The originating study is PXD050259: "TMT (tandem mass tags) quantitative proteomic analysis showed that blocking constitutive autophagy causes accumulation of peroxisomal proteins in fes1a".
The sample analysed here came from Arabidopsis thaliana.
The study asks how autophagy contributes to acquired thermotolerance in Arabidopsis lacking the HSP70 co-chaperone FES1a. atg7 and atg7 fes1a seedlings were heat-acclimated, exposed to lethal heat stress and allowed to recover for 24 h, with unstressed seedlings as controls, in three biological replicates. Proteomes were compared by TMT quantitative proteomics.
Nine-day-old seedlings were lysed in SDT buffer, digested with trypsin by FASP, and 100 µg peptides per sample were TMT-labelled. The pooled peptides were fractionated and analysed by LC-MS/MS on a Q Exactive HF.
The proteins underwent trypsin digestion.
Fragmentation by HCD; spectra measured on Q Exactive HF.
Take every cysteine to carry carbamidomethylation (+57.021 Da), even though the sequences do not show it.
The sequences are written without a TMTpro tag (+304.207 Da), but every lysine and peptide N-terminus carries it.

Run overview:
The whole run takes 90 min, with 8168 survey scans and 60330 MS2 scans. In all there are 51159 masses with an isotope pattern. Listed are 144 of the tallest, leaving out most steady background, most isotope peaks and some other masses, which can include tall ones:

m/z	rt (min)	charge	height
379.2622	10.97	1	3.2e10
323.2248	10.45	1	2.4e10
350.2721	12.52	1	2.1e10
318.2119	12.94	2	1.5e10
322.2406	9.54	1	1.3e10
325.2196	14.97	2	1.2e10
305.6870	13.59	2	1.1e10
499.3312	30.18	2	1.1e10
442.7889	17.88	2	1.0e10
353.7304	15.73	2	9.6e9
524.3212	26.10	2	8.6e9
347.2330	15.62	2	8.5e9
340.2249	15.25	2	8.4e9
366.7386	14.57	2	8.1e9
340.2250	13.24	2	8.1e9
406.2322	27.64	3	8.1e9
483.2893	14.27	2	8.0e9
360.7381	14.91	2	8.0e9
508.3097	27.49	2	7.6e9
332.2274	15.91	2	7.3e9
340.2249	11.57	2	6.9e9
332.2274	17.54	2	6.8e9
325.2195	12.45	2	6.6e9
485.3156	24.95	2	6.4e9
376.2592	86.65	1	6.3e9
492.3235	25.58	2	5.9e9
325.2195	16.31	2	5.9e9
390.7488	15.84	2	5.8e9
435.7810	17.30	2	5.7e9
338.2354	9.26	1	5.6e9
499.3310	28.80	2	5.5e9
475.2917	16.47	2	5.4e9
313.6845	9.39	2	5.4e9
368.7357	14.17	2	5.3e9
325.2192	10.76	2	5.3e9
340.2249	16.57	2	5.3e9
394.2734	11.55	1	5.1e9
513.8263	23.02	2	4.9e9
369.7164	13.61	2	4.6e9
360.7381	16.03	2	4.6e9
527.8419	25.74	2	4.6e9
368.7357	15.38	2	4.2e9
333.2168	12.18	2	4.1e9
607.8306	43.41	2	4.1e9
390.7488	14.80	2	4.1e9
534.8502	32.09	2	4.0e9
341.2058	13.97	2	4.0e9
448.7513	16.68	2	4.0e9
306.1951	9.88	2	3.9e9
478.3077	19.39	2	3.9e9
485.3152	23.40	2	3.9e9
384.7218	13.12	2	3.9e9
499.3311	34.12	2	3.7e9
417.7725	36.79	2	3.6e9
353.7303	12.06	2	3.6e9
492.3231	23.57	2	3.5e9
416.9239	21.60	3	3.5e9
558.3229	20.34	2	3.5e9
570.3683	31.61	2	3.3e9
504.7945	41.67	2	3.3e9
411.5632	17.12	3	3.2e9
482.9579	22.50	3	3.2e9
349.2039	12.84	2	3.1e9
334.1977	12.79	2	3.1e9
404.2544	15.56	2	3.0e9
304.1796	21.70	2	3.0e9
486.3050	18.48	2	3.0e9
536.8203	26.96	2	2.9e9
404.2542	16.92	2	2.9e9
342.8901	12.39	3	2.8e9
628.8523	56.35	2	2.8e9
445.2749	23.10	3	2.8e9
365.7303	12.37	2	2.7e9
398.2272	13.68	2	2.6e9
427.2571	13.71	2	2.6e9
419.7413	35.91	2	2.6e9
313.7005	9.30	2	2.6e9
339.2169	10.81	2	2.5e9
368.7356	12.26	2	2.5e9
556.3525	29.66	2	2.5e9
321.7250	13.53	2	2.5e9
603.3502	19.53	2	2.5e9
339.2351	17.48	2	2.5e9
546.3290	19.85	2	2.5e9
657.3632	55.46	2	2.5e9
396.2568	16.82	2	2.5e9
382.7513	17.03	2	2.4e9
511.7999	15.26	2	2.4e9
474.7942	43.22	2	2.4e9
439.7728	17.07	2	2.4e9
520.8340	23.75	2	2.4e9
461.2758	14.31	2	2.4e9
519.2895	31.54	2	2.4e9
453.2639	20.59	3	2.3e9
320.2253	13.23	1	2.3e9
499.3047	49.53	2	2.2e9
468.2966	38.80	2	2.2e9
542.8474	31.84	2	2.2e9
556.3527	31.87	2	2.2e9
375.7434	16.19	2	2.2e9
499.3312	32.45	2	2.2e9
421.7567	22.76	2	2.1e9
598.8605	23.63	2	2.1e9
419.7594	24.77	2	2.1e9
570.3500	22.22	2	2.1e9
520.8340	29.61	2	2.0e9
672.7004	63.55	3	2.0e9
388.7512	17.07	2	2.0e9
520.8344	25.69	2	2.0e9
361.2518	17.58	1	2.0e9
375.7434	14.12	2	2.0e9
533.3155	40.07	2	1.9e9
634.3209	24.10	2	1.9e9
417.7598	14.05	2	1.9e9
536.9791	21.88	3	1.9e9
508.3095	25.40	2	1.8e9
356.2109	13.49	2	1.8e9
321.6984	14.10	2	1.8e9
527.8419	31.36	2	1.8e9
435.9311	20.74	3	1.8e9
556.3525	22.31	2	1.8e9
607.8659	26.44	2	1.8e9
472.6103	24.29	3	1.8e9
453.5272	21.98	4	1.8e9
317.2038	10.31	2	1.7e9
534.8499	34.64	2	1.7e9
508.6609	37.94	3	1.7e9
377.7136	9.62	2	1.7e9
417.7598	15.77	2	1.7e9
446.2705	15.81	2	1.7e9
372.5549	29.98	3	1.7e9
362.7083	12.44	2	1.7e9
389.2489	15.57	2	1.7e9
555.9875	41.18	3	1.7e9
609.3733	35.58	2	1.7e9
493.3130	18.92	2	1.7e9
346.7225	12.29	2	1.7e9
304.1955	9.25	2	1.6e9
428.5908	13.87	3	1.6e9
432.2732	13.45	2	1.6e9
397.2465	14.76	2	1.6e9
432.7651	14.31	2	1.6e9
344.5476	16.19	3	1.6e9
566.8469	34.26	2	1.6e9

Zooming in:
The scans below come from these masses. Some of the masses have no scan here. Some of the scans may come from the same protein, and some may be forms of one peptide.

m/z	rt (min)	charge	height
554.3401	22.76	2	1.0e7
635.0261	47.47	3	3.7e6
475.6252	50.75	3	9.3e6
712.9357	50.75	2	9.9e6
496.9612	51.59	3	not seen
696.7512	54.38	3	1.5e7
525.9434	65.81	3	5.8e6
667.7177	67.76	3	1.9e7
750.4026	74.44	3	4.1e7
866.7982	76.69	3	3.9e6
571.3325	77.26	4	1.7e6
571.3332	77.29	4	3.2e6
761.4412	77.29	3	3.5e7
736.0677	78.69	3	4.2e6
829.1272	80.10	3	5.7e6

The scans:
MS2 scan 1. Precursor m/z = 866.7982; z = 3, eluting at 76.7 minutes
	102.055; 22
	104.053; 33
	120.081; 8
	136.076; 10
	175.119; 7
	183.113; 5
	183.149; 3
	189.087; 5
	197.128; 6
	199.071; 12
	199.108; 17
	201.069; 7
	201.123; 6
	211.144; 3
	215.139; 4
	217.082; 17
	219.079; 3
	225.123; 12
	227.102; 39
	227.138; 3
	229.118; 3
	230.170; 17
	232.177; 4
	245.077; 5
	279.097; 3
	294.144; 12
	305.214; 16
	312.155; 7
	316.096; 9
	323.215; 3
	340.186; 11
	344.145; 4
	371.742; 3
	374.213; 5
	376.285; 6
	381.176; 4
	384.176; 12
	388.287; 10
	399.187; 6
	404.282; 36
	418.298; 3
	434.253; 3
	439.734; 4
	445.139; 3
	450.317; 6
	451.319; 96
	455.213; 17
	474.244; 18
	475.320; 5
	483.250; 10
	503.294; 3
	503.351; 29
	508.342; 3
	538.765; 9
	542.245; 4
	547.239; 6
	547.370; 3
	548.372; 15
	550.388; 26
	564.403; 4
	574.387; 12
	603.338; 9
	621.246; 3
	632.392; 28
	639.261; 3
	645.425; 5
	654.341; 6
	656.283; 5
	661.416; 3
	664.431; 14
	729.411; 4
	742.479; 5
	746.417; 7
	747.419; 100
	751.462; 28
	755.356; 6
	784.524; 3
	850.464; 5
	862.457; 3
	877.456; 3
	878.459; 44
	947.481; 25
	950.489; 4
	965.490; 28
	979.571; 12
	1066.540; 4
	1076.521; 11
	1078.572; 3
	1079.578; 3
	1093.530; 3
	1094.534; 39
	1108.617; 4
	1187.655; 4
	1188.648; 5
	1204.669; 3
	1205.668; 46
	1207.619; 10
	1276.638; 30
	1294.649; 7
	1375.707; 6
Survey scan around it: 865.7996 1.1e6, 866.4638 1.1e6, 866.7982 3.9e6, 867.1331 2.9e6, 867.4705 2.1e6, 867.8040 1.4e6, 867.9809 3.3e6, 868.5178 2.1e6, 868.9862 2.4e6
Peak labels: immonium E 102.055; immonium M 104.053; internal LS-H2O 183.113; internal SE-CO 189.087; internal VP 197.128; internal SE-H2O 199.071; internal PE-CO 199.108; internal MS-H2O 201.069; internal LS 201.123; internal SE 217.082; internal MS 219.079; internal PE 227.102; internal VE 229.118; internal ED 245.077; intact tag 305.214; internal PEL 340.186; internal VED 344.145; a1+ 376.285; b1+ 404.282; y1+ 451.319; internal PELD 455.213; b2+ 503.351; internal PELDS 542.245; y2+ 550.388; y8++ 603.338; b3+ 632.392; internal PELDSN 656.283; y3+ 664.431; b4-H2O+ 729.411; b4+ 747.419; y4+ 751.462; a5+ 850.464; b5+ 878.459; b6-H2O+ 947.481; b6+ 965.490; y6+ 979.571; a7+ 1066.540; b7-H2O+ 1076.521; b7+ 1094.534; y7+ 1108.617; y8-H2O+ 1187.655; y8-NH3+ 1188.648; y8+ 1205.668; b8+ 1207.619; b9-H2O+ 1276.638; b9+ 1294.649; b10-H2O+ 1375.707
Peptide candidates:
1. VVEDMSELSVPELDSNVK: very strong, 99%

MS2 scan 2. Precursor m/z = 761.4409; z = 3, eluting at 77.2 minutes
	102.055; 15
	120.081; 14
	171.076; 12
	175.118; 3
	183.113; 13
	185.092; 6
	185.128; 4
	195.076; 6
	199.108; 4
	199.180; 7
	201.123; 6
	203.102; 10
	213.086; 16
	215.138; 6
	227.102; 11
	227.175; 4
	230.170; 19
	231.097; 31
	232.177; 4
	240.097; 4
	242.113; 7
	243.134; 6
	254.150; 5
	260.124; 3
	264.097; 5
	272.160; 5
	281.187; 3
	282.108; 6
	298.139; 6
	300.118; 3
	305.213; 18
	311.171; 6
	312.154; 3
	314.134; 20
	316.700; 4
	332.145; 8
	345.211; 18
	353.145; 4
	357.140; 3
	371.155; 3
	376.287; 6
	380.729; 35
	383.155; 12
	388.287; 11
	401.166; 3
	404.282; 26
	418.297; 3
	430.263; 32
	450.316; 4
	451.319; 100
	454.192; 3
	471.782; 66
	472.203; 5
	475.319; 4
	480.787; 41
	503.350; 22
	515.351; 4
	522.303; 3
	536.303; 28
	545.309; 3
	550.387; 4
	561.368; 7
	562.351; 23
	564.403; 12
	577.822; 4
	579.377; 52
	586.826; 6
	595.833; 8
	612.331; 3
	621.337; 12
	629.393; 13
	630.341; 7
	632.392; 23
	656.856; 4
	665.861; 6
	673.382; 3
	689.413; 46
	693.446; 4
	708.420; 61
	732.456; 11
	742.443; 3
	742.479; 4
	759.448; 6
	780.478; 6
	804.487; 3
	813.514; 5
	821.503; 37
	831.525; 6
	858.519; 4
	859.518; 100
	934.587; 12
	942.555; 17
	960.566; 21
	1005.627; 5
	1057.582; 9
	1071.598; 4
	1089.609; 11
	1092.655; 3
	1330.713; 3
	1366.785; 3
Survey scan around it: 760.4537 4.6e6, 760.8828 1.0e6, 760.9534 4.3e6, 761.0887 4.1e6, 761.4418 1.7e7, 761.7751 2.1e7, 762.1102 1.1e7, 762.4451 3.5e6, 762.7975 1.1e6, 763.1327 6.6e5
Peak labels: immonium E 102.055; internal VT-H2O 183.113; internal AL 185.128; internal LL-CO 199.180; internal VT 201.123; internal TE-CO 203.102; internal TE-H2O 213.086; internal LE-CO 215.138; internal LL 227.175; internal TE 231.097; internal TSA-H2O 242.113; internal LE 243.134; internal AVT-H2O 254.150; internal TSA 260.124; internal AVT 272.160; intact tag 305.213; internal TET-H2O 314.134; internal TET 332.145; a1+ 376.287; b1+ 404.282; y1+ 451.319; b2+ 503.350; y2-H2O+ 561.368; y2-NH3+ 562.351; y2+ 579.377; b3+ 632.392; b4+ 689.413; y3+ 708.420; b5-H2O+ 742.443; y4+ 821.503; a6+ 831.525; b6+ 859.518; y5+ 934.587; b7-H2O+ 942.555; b7+ 960.566; y6+ 1005.627; b8-H2O+ 1071.598; b8+ 1089.609; y7+ 1092.655; b11-H2O+ 1330.713
Peptide candidates:
1. VVEGAVTETSALLEQK: very strong, 99%

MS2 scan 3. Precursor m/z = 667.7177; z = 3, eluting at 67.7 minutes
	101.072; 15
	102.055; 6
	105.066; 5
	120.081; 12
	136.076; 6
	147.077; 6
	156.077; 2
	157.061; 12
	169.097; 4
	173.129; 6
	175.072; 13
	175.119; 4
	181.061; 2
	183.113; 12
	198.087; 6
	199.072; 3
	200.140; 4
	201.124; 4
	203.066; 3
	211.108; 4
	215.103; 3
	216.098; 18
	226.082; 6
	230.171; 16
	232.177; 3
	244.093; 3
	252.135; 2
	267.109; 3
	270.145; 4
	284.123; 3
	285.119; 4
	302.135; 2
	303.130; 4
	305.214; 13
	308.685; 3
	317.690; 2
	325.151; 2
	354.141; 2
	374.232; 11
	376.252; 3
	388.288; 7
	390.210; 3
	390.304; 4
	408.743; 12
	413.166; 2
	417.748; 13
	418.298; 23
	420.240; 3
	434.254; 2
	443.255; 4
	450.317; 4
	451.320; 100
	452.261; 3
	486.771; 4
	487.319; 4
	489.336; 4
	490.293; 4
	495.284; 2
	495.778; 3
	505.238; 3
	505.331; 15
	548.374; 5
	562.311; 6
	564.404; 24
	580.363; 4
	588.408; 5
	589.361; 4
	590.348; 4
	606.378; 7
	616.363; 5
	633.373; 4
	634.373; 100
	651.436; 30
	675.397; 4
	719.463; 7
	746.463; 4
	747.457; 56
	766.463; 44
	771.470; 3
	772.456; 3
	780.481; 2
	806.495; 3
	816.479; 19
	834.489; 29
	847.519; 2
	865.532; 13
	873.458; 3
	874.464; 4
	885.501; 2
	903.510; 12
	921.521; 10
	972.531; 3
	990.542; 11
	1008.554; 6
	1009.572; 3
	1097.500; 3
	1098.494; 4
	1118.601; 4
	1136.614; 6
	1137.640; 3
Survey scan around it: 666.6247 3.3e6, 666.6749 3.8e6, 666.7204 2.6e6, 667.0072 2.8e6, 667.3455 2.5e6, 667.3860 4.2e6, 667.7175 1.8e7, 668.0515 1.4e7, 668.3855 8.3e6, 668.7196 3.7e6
Peak labels: immonium Q 101.072; immonium E 102.055; internal SS-CO 147.077; internal SS-H2O 157.061; internal LS-CO 173.129; internal SS 175.072; internal LS-H2O 183.113; internal SQ-H2O 198.087; internal LS 201.124; internal DS 203.066; internal VD 215.103; internal SQ 216.098; internal VDS-H2O 284.123; internal SSQ-H2O 285.119; internal VDS 302.135; internal SSQ 303.130; intact tag 305.214; a1+ 390.304; b1+ 418.298; y1+ 451.320; b2-H2O+ 487.319; b2+ 505.331; y2+ 564.404; a3+ 606.378; b3-H2O+ 616.363; b3+ 634.373; y3+ 651.436; a4+ 719.463; b4+ 747.457; y4+ 766.463; a5+ 806.495; b5-H2O+ 816.479; b5+ 834.489; y5-H2O+ 847.519; y5+ 865.532; b6-H2O+ 903.510; b6+ 921.521; b7-H2O+ 990.542; b7+ 1008.554; b8-H2O+ 1118.601; b8+ 1136.614
Peptide candidates:
1. LSELSSSQVDSLK: very strong, 99%

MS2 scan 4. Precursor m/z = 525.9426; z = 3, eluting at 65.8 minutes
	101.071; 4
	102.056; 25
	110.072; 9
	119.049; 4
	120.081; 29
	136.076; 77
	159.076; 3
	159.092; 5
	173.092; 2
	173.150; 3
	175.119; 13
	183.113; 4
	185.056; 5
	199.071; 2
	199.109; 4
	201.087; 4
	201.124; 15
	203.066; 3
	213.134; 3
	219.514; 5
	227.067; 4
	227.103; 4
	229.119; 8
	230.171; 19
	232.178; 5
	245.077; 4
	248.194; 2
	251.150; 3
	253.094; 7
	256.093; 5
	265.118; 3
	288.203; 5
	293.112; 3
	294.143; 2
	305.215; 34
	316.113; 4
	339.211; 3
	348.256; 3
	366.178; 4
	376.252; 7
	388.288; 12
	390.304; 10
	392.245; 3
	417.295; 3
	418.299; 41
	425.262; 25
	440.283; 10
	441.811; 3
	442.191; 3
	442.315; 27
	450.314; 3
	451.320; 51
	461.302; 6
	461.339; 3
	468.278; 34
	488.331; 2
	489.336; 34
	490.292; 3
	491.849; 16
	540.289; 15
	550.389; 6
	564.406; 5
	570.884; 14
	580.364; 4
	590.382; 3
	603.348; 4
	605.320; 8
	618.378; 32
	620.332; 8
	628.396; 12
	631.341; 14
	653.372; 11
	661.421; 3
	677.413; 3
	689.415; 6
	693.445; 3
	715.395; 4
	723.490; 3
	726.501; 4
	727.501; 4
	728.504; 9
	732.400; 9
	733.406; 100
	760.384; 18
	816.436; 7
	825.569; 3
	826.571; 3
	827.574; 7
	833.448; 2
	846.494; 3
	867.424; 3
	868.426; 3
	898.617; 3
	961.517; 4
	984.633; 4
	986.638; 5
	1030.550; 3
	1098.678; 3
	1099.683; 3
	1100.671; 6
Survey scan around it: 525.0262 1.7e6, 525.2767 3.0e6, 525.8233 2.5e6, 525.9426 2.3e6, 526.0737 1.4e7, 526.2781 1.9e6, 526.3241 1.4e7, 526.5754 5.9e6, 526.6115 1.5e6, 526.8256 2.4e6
Peak labels: immonium E 102.056; immonium H 110.072; immonium Y 136.076; y1+ 175.119; y3++ 213.134; y2+ 288.203; intact tag 305.215; internal LDH 366.178; y3+ 425.262; a1+ 440.283; b1+ 468.278; y4+ 540.289; a2+ 603.348; b2+ 631.341; y5+ 653.372; b3+ 760.384; y6+ 816.436
Peptide candidates:
1. YYEYLDHLR: very strong, 99%
Another precursor seems to contribute: LAEDIDSAVKK (4+, m/z 526.07): y1+ 451.320; b2+ 489.336; b3+ 618.378; b4+ 733.406; b5+ 846.494; b6+ 961.517

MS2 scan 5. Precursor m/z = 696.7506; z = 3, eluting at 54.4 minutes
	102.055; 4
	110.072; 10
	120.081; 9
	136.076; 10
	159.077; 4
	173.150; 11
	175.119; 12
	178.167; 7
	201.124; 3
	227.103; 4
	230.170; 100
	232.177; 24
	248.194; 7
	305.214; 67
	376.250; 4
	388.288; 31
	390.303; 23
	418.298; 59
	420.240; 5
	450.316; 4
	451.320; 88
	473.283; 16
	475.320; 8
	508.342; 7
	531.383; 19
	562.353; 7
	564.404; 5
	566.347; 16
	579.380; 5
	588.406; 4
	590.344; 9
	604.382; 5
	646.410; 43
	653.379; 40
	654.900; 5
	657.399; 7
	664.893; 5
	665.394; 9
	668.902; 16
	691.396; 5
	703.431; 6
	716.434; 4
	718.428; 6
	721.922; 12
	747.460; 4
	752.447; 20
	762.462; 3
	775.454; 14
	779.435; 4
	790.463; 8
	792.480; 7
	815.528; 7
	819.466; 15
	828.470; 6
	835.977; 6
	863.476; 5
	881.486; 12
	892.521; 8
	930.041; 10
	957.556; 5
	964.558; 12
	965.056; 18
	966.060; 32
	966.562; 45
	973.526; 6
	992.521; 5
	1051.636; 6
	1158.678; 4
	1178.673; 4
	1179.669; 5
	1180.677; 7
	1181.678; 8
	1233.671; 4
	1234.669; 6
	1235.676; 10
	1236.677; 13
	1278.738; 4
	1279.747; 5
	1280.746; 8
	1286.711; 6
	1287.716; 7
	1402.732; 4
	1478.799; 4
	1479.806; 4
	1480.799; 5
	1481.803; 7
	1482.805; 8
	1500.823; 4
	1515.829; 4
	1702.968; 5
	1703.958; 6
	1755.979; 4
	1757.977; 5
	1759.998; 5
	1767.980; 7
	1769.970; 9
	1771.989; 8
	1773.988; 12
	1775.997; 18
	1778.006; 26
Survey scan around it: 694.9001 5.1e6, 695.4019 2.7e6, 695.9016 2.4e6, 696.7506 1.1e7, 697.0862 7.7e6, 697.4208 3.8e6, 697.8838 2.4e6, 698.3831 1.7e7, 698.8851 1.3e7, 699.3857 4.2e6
Peak labels: immonium E 102.055; intact tag 305.214; a1+ 390.303; b1+ 418.298; y1+ 451.320; b2+ 531.383; y2+ 566.347; b5++ 604.382; b3+ 646.410; y3+ 653.379; y6++ 657.399; b6++ 668.902; internal EKE 691.396; y7++ 721.922; a4+ 747.460; y4+ 752.447; b4+ 775.454; y8++ 779.435; internal LDEK 790.463; b9++ 819.466; y9++ 835.977; y5-H2O+ 863.476; y5+ 881.486
Peptide candidates:
1. LLDEKEVSDK: very strong, 99%

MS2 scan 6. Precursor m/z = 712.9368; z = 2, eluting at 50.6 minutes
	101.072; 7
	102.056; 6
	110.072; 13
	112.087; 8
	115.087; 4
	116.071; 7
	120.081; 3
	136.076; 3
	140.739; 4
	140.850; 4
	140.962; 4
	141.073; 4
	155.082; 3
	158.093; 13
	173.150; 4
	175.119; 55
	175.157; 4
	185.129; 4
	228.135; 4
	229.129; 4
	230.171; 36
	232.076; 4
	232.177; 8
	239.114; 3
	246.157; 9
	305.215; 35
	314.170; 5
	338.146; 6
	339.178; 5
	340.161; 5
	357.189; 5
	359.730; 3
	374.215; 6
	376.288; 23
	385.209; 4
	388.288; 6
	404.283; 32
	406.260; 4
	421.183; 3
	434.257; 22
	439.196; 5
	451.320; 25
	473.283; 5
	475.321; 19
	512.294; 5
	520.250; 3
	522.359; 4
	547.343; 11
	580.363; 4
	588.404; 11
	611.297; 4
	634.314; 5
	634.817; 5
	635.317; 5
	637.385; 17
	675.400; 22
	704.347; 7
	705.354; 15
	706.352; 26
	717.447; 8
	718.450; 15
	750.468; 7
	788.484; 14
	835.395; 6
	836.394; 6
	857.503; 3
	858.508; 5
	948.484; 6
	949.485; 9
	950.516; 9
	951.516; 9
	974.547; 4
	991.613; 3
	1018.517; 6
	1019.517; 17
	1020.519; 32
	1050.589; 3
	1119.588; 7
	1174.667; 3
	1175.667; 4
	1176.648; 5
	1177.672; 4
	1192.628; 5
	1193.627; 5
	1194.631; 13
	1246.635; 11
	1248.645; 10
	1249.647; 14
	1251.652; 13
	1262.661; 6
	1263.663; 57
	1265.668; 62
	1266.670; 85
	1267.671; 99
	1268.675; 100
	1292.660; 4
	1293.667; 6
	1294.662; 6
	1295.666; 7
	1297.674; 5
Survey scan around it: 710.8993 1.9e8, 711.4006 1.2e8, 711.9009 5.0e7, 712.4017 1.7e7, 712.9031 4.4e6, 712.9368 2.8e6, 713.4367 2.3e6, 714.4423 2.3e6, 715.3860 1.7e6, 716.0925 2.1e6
Peak labels: immonium Q 101.072; immonium E 102.056; intact tag 305.215; a1+ 406.260; b1+ 434.257; y1+ 451.320; b2+ 547.343; y2+ 580.363; y3+ 637.385; b3+ 675.400; y4+ 750.468; b4+ 788.484; b6+ 974.547; y6+ 991.613
Peptide candidates:
1. ELQIGEK: strong, 90%

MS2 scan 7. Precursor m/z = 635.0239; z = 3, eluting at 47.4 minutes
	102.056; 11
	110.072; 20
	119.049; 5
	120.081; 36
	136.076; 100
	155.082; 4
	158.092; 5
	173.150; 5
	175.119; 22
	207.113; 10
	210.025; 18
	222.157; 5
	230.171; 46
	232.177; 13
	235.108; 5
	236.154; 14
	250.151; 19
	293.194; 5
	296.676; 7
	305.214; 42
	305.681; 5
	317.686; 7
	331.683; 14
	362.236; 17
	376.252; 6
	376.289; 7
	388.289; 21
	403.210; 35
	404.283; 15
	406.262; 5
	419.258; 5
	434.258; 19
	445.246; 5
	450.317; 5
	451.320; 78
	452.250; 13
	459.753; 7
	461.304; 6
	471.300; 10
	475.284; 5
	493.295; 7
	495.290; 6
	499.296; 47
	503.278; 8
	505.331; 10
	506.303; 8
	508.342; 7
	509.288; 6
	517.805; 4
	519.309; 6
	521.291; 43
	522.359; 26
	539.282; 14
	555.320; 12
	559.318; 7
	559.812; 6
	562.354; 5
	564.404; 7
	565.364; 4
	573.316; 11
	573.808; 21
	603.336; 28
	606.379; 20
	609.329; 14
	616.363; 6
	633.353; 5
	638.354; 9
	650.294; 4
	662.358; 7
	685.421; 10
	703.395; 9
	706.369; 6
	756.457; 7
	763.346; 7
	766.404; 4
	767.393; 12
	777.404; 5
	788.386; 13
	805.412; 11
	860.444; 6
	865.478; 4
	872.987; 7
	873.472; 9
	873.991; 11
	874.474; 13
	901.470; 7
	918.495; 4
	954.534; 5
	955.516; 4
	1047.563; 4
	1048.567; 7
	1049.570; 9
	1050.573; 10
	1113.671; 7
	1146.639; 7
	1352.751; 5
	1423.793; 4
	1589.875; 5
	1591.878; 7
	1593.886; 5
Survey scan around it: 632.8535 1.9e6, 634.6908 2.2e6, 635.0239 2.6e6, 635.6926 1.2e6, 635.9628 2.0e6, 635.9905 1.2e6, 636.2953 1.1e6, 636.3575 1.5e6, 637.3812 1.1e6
Peak labels: immonium E 102.056; immonium Y 136.076; intact tag 305.214; b4++ 403.210; b1+ 419.258; y1+ 451.320; b5++ 459.753; y2-NH3+ 505.331; b6++ 509.288; y2+ 522.359; b7++ 573.808; b8++ 609.329; y3+ 685.421; y4+ 756.457; b4-NH3+ 788.386; b4+ 805.412; b5-NH3+ 901.470; b5+ 918.495
Peptide candidates:
1. NRDDLVEAYAK at M+1: very strong, 99%

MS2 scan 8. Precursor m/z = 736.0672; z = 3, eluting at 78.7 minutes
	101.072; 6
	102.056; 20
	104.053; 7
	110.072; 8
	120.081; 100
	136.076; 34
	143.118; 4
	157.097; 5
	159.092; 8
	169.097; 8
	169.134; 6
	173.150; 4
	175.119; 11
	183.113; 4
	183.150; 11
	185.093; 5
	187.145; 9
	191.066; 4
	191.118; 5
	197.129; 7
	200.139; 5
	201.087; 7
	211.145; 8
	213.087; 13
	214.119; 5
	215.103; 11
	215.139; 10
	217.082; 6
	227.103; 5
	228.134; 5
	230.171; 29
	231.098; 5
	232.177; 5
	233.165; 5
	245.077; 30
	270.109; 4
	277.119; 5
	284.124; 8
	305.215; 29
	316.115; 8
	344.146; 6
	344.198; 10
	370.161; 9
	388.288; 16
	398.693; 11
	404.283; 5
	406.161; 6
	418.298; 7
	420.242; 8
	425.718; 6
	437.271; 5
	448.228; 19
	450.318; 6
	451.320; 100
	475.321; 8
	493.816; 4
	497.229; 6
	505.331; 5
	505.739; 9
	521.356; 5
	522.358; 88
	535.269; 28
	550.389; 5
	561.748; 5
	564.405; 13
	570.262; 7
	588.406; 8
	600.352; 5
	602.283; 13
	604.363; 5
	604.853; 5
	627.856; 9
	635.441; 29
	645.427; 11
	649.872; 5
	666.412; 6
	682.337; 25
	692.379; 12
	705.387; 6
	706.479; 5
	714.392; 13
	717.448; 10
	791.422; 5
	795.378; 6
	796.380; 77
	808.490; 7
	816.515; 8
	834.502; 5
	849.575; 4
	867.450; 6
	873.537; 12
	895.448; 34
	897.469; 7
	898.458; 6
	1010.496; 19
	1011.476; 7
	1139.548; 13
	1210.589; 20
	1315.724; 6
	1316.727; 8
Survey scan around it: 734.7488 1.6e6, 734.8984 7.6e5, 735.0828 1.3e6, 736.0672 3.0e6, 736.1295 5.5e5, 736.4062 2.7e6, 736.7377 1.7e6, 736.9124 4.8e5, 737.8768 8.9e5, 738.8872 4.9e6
Peak labels: immonium E 102.056; immonium F 120.081; intact tag 305.215; internal DEA 316.115; internal VDE 344.146; b1+ 420.242; y1+ 451.320; y2-NH3+ 505.331; y2+ 522.358; b2+ 535.269; y3+ 635.441; b3+ 682.337; b4+ 796.380; y5+ 849.575; a5+ 867.450; b5+ 895.448
Peptide candidates:
1. DDFNVDEAFLTIAK: very strong, 99%

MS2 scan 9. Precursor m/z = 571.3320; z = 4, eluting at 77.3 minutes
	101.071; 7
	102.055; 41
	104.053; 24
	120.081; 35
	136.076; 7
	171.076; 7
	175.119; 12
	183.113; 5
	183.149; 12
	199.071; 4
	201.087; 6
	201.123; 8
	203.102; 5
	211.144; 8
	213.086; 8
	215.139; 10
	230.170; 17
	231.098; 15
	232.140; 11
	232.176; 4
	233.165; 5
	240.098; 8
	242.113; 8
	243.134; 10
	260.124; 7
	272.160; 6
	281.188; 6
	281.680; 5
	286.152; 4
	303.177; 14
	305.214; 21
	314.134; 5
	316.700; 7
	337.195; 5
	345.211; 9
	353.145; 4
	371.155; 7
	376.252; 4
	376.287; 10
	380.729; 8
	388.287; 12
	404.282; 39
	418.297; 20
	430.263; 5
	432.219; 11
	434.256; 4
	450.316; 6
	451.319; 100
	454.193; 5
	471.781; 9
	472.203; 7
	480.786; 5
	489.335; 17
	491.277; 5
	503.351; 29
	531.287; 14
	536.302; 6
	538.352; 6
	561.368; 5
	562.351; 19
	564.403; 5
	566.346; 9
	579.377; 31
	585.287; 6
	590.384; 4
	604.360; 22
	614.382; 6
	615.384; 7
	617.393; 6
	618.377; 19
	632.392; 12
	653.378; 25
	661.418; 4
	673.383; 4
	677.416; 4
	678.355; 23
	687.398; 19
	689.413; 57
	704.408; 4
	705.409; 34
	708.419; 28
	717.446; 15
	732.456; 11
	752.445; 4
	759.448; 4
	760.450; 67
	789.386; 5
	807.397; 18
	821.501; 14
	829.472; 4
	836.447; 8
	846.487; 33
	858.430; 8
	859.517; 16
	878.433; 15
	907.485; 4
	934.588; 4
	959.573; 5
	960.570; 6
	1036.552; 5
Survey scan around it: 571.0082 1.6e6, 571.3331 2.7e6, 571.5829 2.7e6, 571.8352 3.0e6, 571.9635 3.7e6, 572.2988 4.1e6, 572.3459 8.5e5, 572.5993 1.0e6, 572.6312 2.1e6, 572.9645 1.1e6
Same neutral mass as scan 2, at another charge and at about the same time. Shared peaks include that scan's b4+, b6+, b7+, y1+, y2+, y3+, y4+ and y5+.
Peak labels: immonium Q 101.071; immonium E 102.055; internal TSA-H2O 242.113; internal TSA 260.124; internal AVT 272.160; y2-NH3++ 281.680; intact tag 305.214; a1+ 376.287; b1+ 404.282; y1+ 451.319; b2+ 503.351; y2-H2O+ 561.368; y2-NH3+ 562.351; y2+ 579.377; b3-H2O+ 614.382; b3+ 632.392; a4+ 661.418; b4+ 689.413; y3+ 708.419; a5+ 732.456; b5+ 760.450; y4+ 821.501; b6+ 859.517; y5+ 934.588; b7+ 960.570
Peptide candidates:
1. VVEGAVTETSALLEQK: very strong, 99%
Another precursor seems to contribute: LAESMAEFVEQR (3+, m/z 571.96): y1+ 175.119; y2+ 303.177; y3+ 432.219; b2+ 489.335; y4+ 531.287; b3+ 618.377; y5+ 678.355; b4+ 705.409; y6+ 807.397; b5+ 836.447; y7+ 878.433; b6+ 907.485

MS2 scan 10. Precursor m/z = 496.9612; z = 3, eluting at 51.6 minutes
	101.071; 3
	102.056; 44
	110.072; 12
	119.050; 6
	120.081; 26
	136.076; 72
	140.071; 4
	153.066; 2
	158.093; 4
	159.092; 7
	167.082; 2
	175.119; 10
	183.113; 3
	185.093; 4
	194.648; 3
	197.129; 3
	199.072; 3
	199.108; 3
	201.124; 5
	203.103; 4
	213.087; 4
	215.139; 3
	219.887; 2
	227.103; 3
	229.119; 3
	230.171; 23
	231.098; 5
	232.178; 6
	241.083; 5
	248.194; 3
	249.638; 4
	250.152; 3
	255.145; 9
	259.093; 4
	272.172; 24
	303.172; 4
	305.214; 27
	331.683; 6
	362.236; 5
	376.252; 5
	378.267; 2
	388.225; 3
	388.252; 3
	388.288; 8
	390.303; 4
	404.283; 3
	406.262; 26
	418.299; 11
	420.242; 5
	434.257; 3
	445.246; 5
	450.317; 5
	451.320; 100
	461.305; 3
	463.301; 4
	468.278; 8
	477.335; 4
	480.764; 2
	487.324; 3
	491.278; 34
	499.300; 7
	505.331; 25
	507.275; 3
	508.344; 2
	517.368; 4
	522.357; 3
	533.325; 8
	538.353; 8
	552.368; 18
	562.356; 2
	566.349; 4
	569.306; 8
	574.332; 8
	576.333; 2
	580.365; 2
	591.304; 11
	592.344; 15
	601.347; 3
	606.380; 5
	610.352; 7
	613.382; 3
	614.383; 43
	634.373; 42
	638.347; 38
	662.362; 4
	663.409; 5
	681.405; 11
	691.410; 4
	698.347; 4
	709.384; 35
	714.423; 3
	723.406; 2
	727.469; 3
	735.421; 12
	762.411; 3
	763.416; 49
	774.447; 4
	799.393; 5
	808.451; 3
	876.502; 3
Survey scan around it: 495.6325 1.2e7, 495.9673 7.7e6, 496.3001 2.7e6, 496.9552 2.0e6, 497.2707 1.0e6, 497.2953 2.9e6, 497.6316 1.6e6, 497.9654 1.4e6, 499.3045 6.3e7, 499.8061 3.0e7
Peak labels: immonium E 102.056; immonium F 120.081; intact tag 305.214; b1+ 376.252; y1+ 451.320; b2+ 491.278; y2+ 552.368; a3+ 610.352; b3+ 638.347; y3+ 681.405; b4+ 709.384; b5+ 808.451
Peptide candidates:
1. ADFAVETK: strong, 90%

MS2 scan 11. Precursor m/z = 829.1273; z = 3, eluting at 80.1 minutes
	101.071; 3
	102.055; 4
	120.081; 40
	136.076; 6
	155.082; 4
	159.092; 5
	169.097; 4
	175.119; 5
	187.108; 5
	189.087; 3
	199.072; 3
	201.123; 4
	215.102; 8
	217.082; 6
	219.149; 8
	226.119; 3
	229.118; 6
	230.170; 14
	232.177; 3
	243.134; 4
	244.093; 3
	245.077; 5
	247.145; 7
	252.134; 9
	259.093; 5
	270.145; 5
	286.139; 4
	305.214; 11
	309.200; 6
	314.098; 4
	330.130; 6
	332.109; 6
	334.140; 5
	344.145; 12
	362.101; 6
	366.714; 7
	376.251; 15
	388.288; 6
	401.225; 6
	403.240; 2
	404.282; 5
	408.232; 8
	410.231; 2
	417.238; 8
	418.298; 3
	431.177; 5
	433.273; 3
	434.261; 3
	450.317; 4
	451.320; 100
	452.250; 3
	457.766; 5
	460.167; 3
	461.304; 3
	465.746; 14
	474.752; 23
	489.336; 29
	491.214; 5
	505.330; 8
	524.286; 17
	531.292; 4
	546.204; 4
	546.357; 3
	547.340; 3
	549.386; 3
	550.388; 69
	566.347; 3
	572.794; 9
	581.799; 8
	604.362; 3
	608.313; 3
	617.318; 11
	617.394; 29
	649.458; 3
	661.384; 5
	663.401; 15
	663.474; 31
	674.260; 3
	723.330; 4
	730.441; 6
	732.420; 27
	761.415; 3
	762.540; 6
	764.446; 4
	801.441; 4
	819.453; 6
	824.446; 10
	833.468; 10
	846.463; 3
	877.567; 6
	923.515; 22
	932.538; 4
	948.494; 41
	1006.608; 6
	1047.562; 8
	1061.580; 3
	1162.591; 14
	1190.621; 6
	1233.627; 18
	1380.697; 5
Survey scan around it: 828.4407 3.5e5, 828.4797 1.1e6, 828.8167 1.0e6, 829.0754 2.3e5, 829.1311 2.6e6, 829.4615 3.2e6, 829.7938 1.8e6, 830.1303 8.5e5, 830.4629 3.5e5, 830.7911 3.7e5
Peak labels: immonium Q 101.071; immonium E 102.055; immonium F 120.081; internal DV-CO 187.108; internal DT-CO 189.087; internal DT-H2O 199.072; internal VE-CO 201.123; internal DV 215.102; internal DT 217.082; internal FV-CO 219.149; internal VE 229.118; internal QD 244.093; internal ED 245.077; internal FV 247.145; internal VDA 286.139; intact tag 305.214; internal DTD-H2O 314.098; internal DVD 330.130; internal DTD 332.109; internal DAF 334.140; internal VED 344.145; b1+ 376.251; internal DTDV 431.177; y1+ 451.320; internal QDTD 460.167; b2+ 489.336; internal FVED 491.214; y2+ 550.388; b3+ 617.394; y3+ 663.474; b4+ 732.420; y4+ 762.540; b5+ 833.468; y5+ 877.567; b6+ 948.494; y6+ 1006.608; b7+ 1047.562; b8+ 1162.591; b9+ 1233.627; b10+ 1380.697
Peptide candidates:
1. AIQDTDVDAFVEDVLVK: very strong, 99%
Another precursor seems to contribute: QLDYVPATISALEEVVK (3+, m/z 828.48): b2+ 546.357; y3+ 649.458; b3+ 661.384; b4+ 824.446; b5+ 923.515

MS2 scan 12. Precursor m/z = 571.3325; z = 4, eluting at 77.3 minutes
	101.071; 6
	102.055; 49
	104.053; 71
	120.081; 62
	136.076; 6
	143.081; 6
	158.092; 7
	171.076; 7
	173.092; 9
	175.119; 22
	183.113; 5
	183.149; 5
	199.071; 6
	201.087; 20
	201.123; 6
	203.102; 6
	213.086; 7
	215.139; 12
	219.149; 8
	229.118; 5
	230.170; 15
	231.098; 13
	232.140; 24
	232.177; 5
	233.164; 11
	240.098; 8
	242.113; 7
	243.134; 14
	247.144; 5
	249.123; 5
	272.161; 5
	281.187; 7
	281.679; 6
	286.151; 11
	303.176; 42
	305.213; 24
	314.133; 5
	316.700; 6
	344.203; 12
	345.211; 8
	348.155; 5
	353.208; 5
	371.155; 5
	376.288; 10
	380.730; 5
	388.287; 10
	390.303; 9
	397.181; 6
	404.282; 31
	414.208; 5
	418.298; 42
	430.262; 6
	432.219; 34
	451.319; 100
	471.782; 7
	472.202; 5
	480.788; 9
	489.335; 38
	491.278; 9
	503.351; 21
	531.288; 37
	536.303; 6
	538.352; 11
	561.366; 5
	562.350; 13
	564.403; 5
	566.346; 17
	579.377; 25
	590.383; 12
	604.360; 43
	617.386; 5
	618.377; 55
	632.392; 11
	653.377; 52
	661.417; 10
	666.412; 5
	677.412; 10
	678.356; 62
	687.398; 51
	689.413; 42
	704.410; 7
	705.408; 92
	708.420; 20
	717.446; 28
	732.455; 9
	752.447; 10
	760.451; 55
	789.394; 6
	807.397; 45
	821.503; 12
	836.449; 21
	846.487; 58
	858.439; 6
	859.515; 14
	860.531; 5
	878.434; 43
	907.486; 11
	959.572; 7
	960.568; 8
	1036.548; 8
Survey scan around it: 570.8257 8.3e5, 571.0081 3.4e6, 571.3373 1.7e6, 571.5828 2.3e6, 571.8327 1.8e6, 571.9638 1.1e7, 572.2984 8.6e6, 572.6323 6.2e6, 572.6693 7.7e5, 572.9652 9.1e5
Same neutral mass as scan 2, at another charge and at about the same time. Recurring here: scan 2's b3+, b4+, b6+, b7+, y1+, y2+, y3+ and y4+.
Peak labels: immonium Q 101.071; immonium E 102.055; internal AVT 272.161; y2-NH3++ 281.679; intact tag 305.213; a1+ 376.288; b1+ 404.282; y1+ 451.319; b2+ 503.351; y2-H2O+ 561.366; y2-NH3+ 562.350; y2+ 579.377; b3+ 632.392; a4+ 661.417; b4+ 689.413; y3+ 708.420; a5+ 732.455; b5+ 760.451; y4+ 821.503; b6+ 859.515; b7+ 960.568
Peptide candidates:
1. VVEGAVTETSALLEQK: very strong, 99%
Another precursor seems to contribute: LAESMAEFVEQR (3+, m/z 571.96): y1+ 175.119; y2+ 303.176; y3+ 432.219; b2+ 489.335; y4+ 531.288; b3+ 618.377; y5+ 678.356; b4+ 705.408; y6+ 807.397; b5+ 836.449; y7+ 878.434; b6+ 907.486

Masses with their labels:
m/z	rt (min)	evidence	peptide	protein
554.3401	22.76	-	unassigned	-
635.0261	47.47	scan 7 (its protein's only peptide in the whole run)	NRDDLVEAYAK at M+1	hypothetical protein (A0A7G2F3V5) (rests on one peptide)
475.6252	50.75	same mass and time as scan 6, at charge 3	ELQIGEK	RABG3A
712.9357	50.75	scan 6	ELQIGEK	RABG3A
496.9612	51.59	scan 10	ADFAVETK	Sucrase/ferredoxin-like family protein (F4IWK4)
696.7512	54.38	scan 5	LLDEKEVSDK	ALDH3H1
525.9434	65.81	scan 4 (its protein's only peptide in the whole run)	YYEYLDHLR	hypothetical protein (A0A7G2F3V5) (rests on one peptide)
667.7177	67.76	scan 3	LSELSSSQVDSLK	HISN8
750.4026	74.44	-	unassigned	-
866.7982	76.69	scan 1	VVEDMSELSVPELDSNVK	HISN8
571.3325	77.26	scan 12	VVEGAVTETSALLEQK	ALDH3H1
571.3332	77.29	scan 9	VVEGAVTETSALLEQK	ALDH3H1
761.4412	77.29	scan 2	VVEGAVTETSALLEQK	ALDH3H1
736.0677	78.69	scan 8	DDFNVDEAFLTIAK	RABG3A
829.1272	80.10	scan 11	AIQDTDVDAFVEDVLVK	Sucrase/ferredoxin-like family protein (F4IWK4)

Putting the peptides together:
- Scans 1 and 3: 2 peptides of Histidinol dehydrogenase, chloroplastic (HISN8, Q9C5U8). These scans cover residues 37-49 and 93-110 of its 466 residues.
- Scans 2, 5, 9 and 12: 2 peptides of Aldehyde dehydrogenase family 3 member H1 (ALDH3H1, Q70DU8). These scans cover residues 173-188 and 306-315 of its 484 residues.
- Scans 4 and 7: 2 peptides of hypothetical protein (AT9943_LOCUS17657, A0A7G2F3V5). These scans cover residues 529-537 and 752-762 of its 948 residues.
- Scans 6 and 8: 2 peptides of Ras-related protein RABG3a (RABG3A, Q948K8). These scans cover residues 49-55 and 161-174 of its 206 residues.
- Scans 10 and 11: 2 peptides of Sucrase/ferredoxin-like family protein (At3g27570, F4IWK4). These scans cover residues 114-121 and 146-162 of its 379 residues.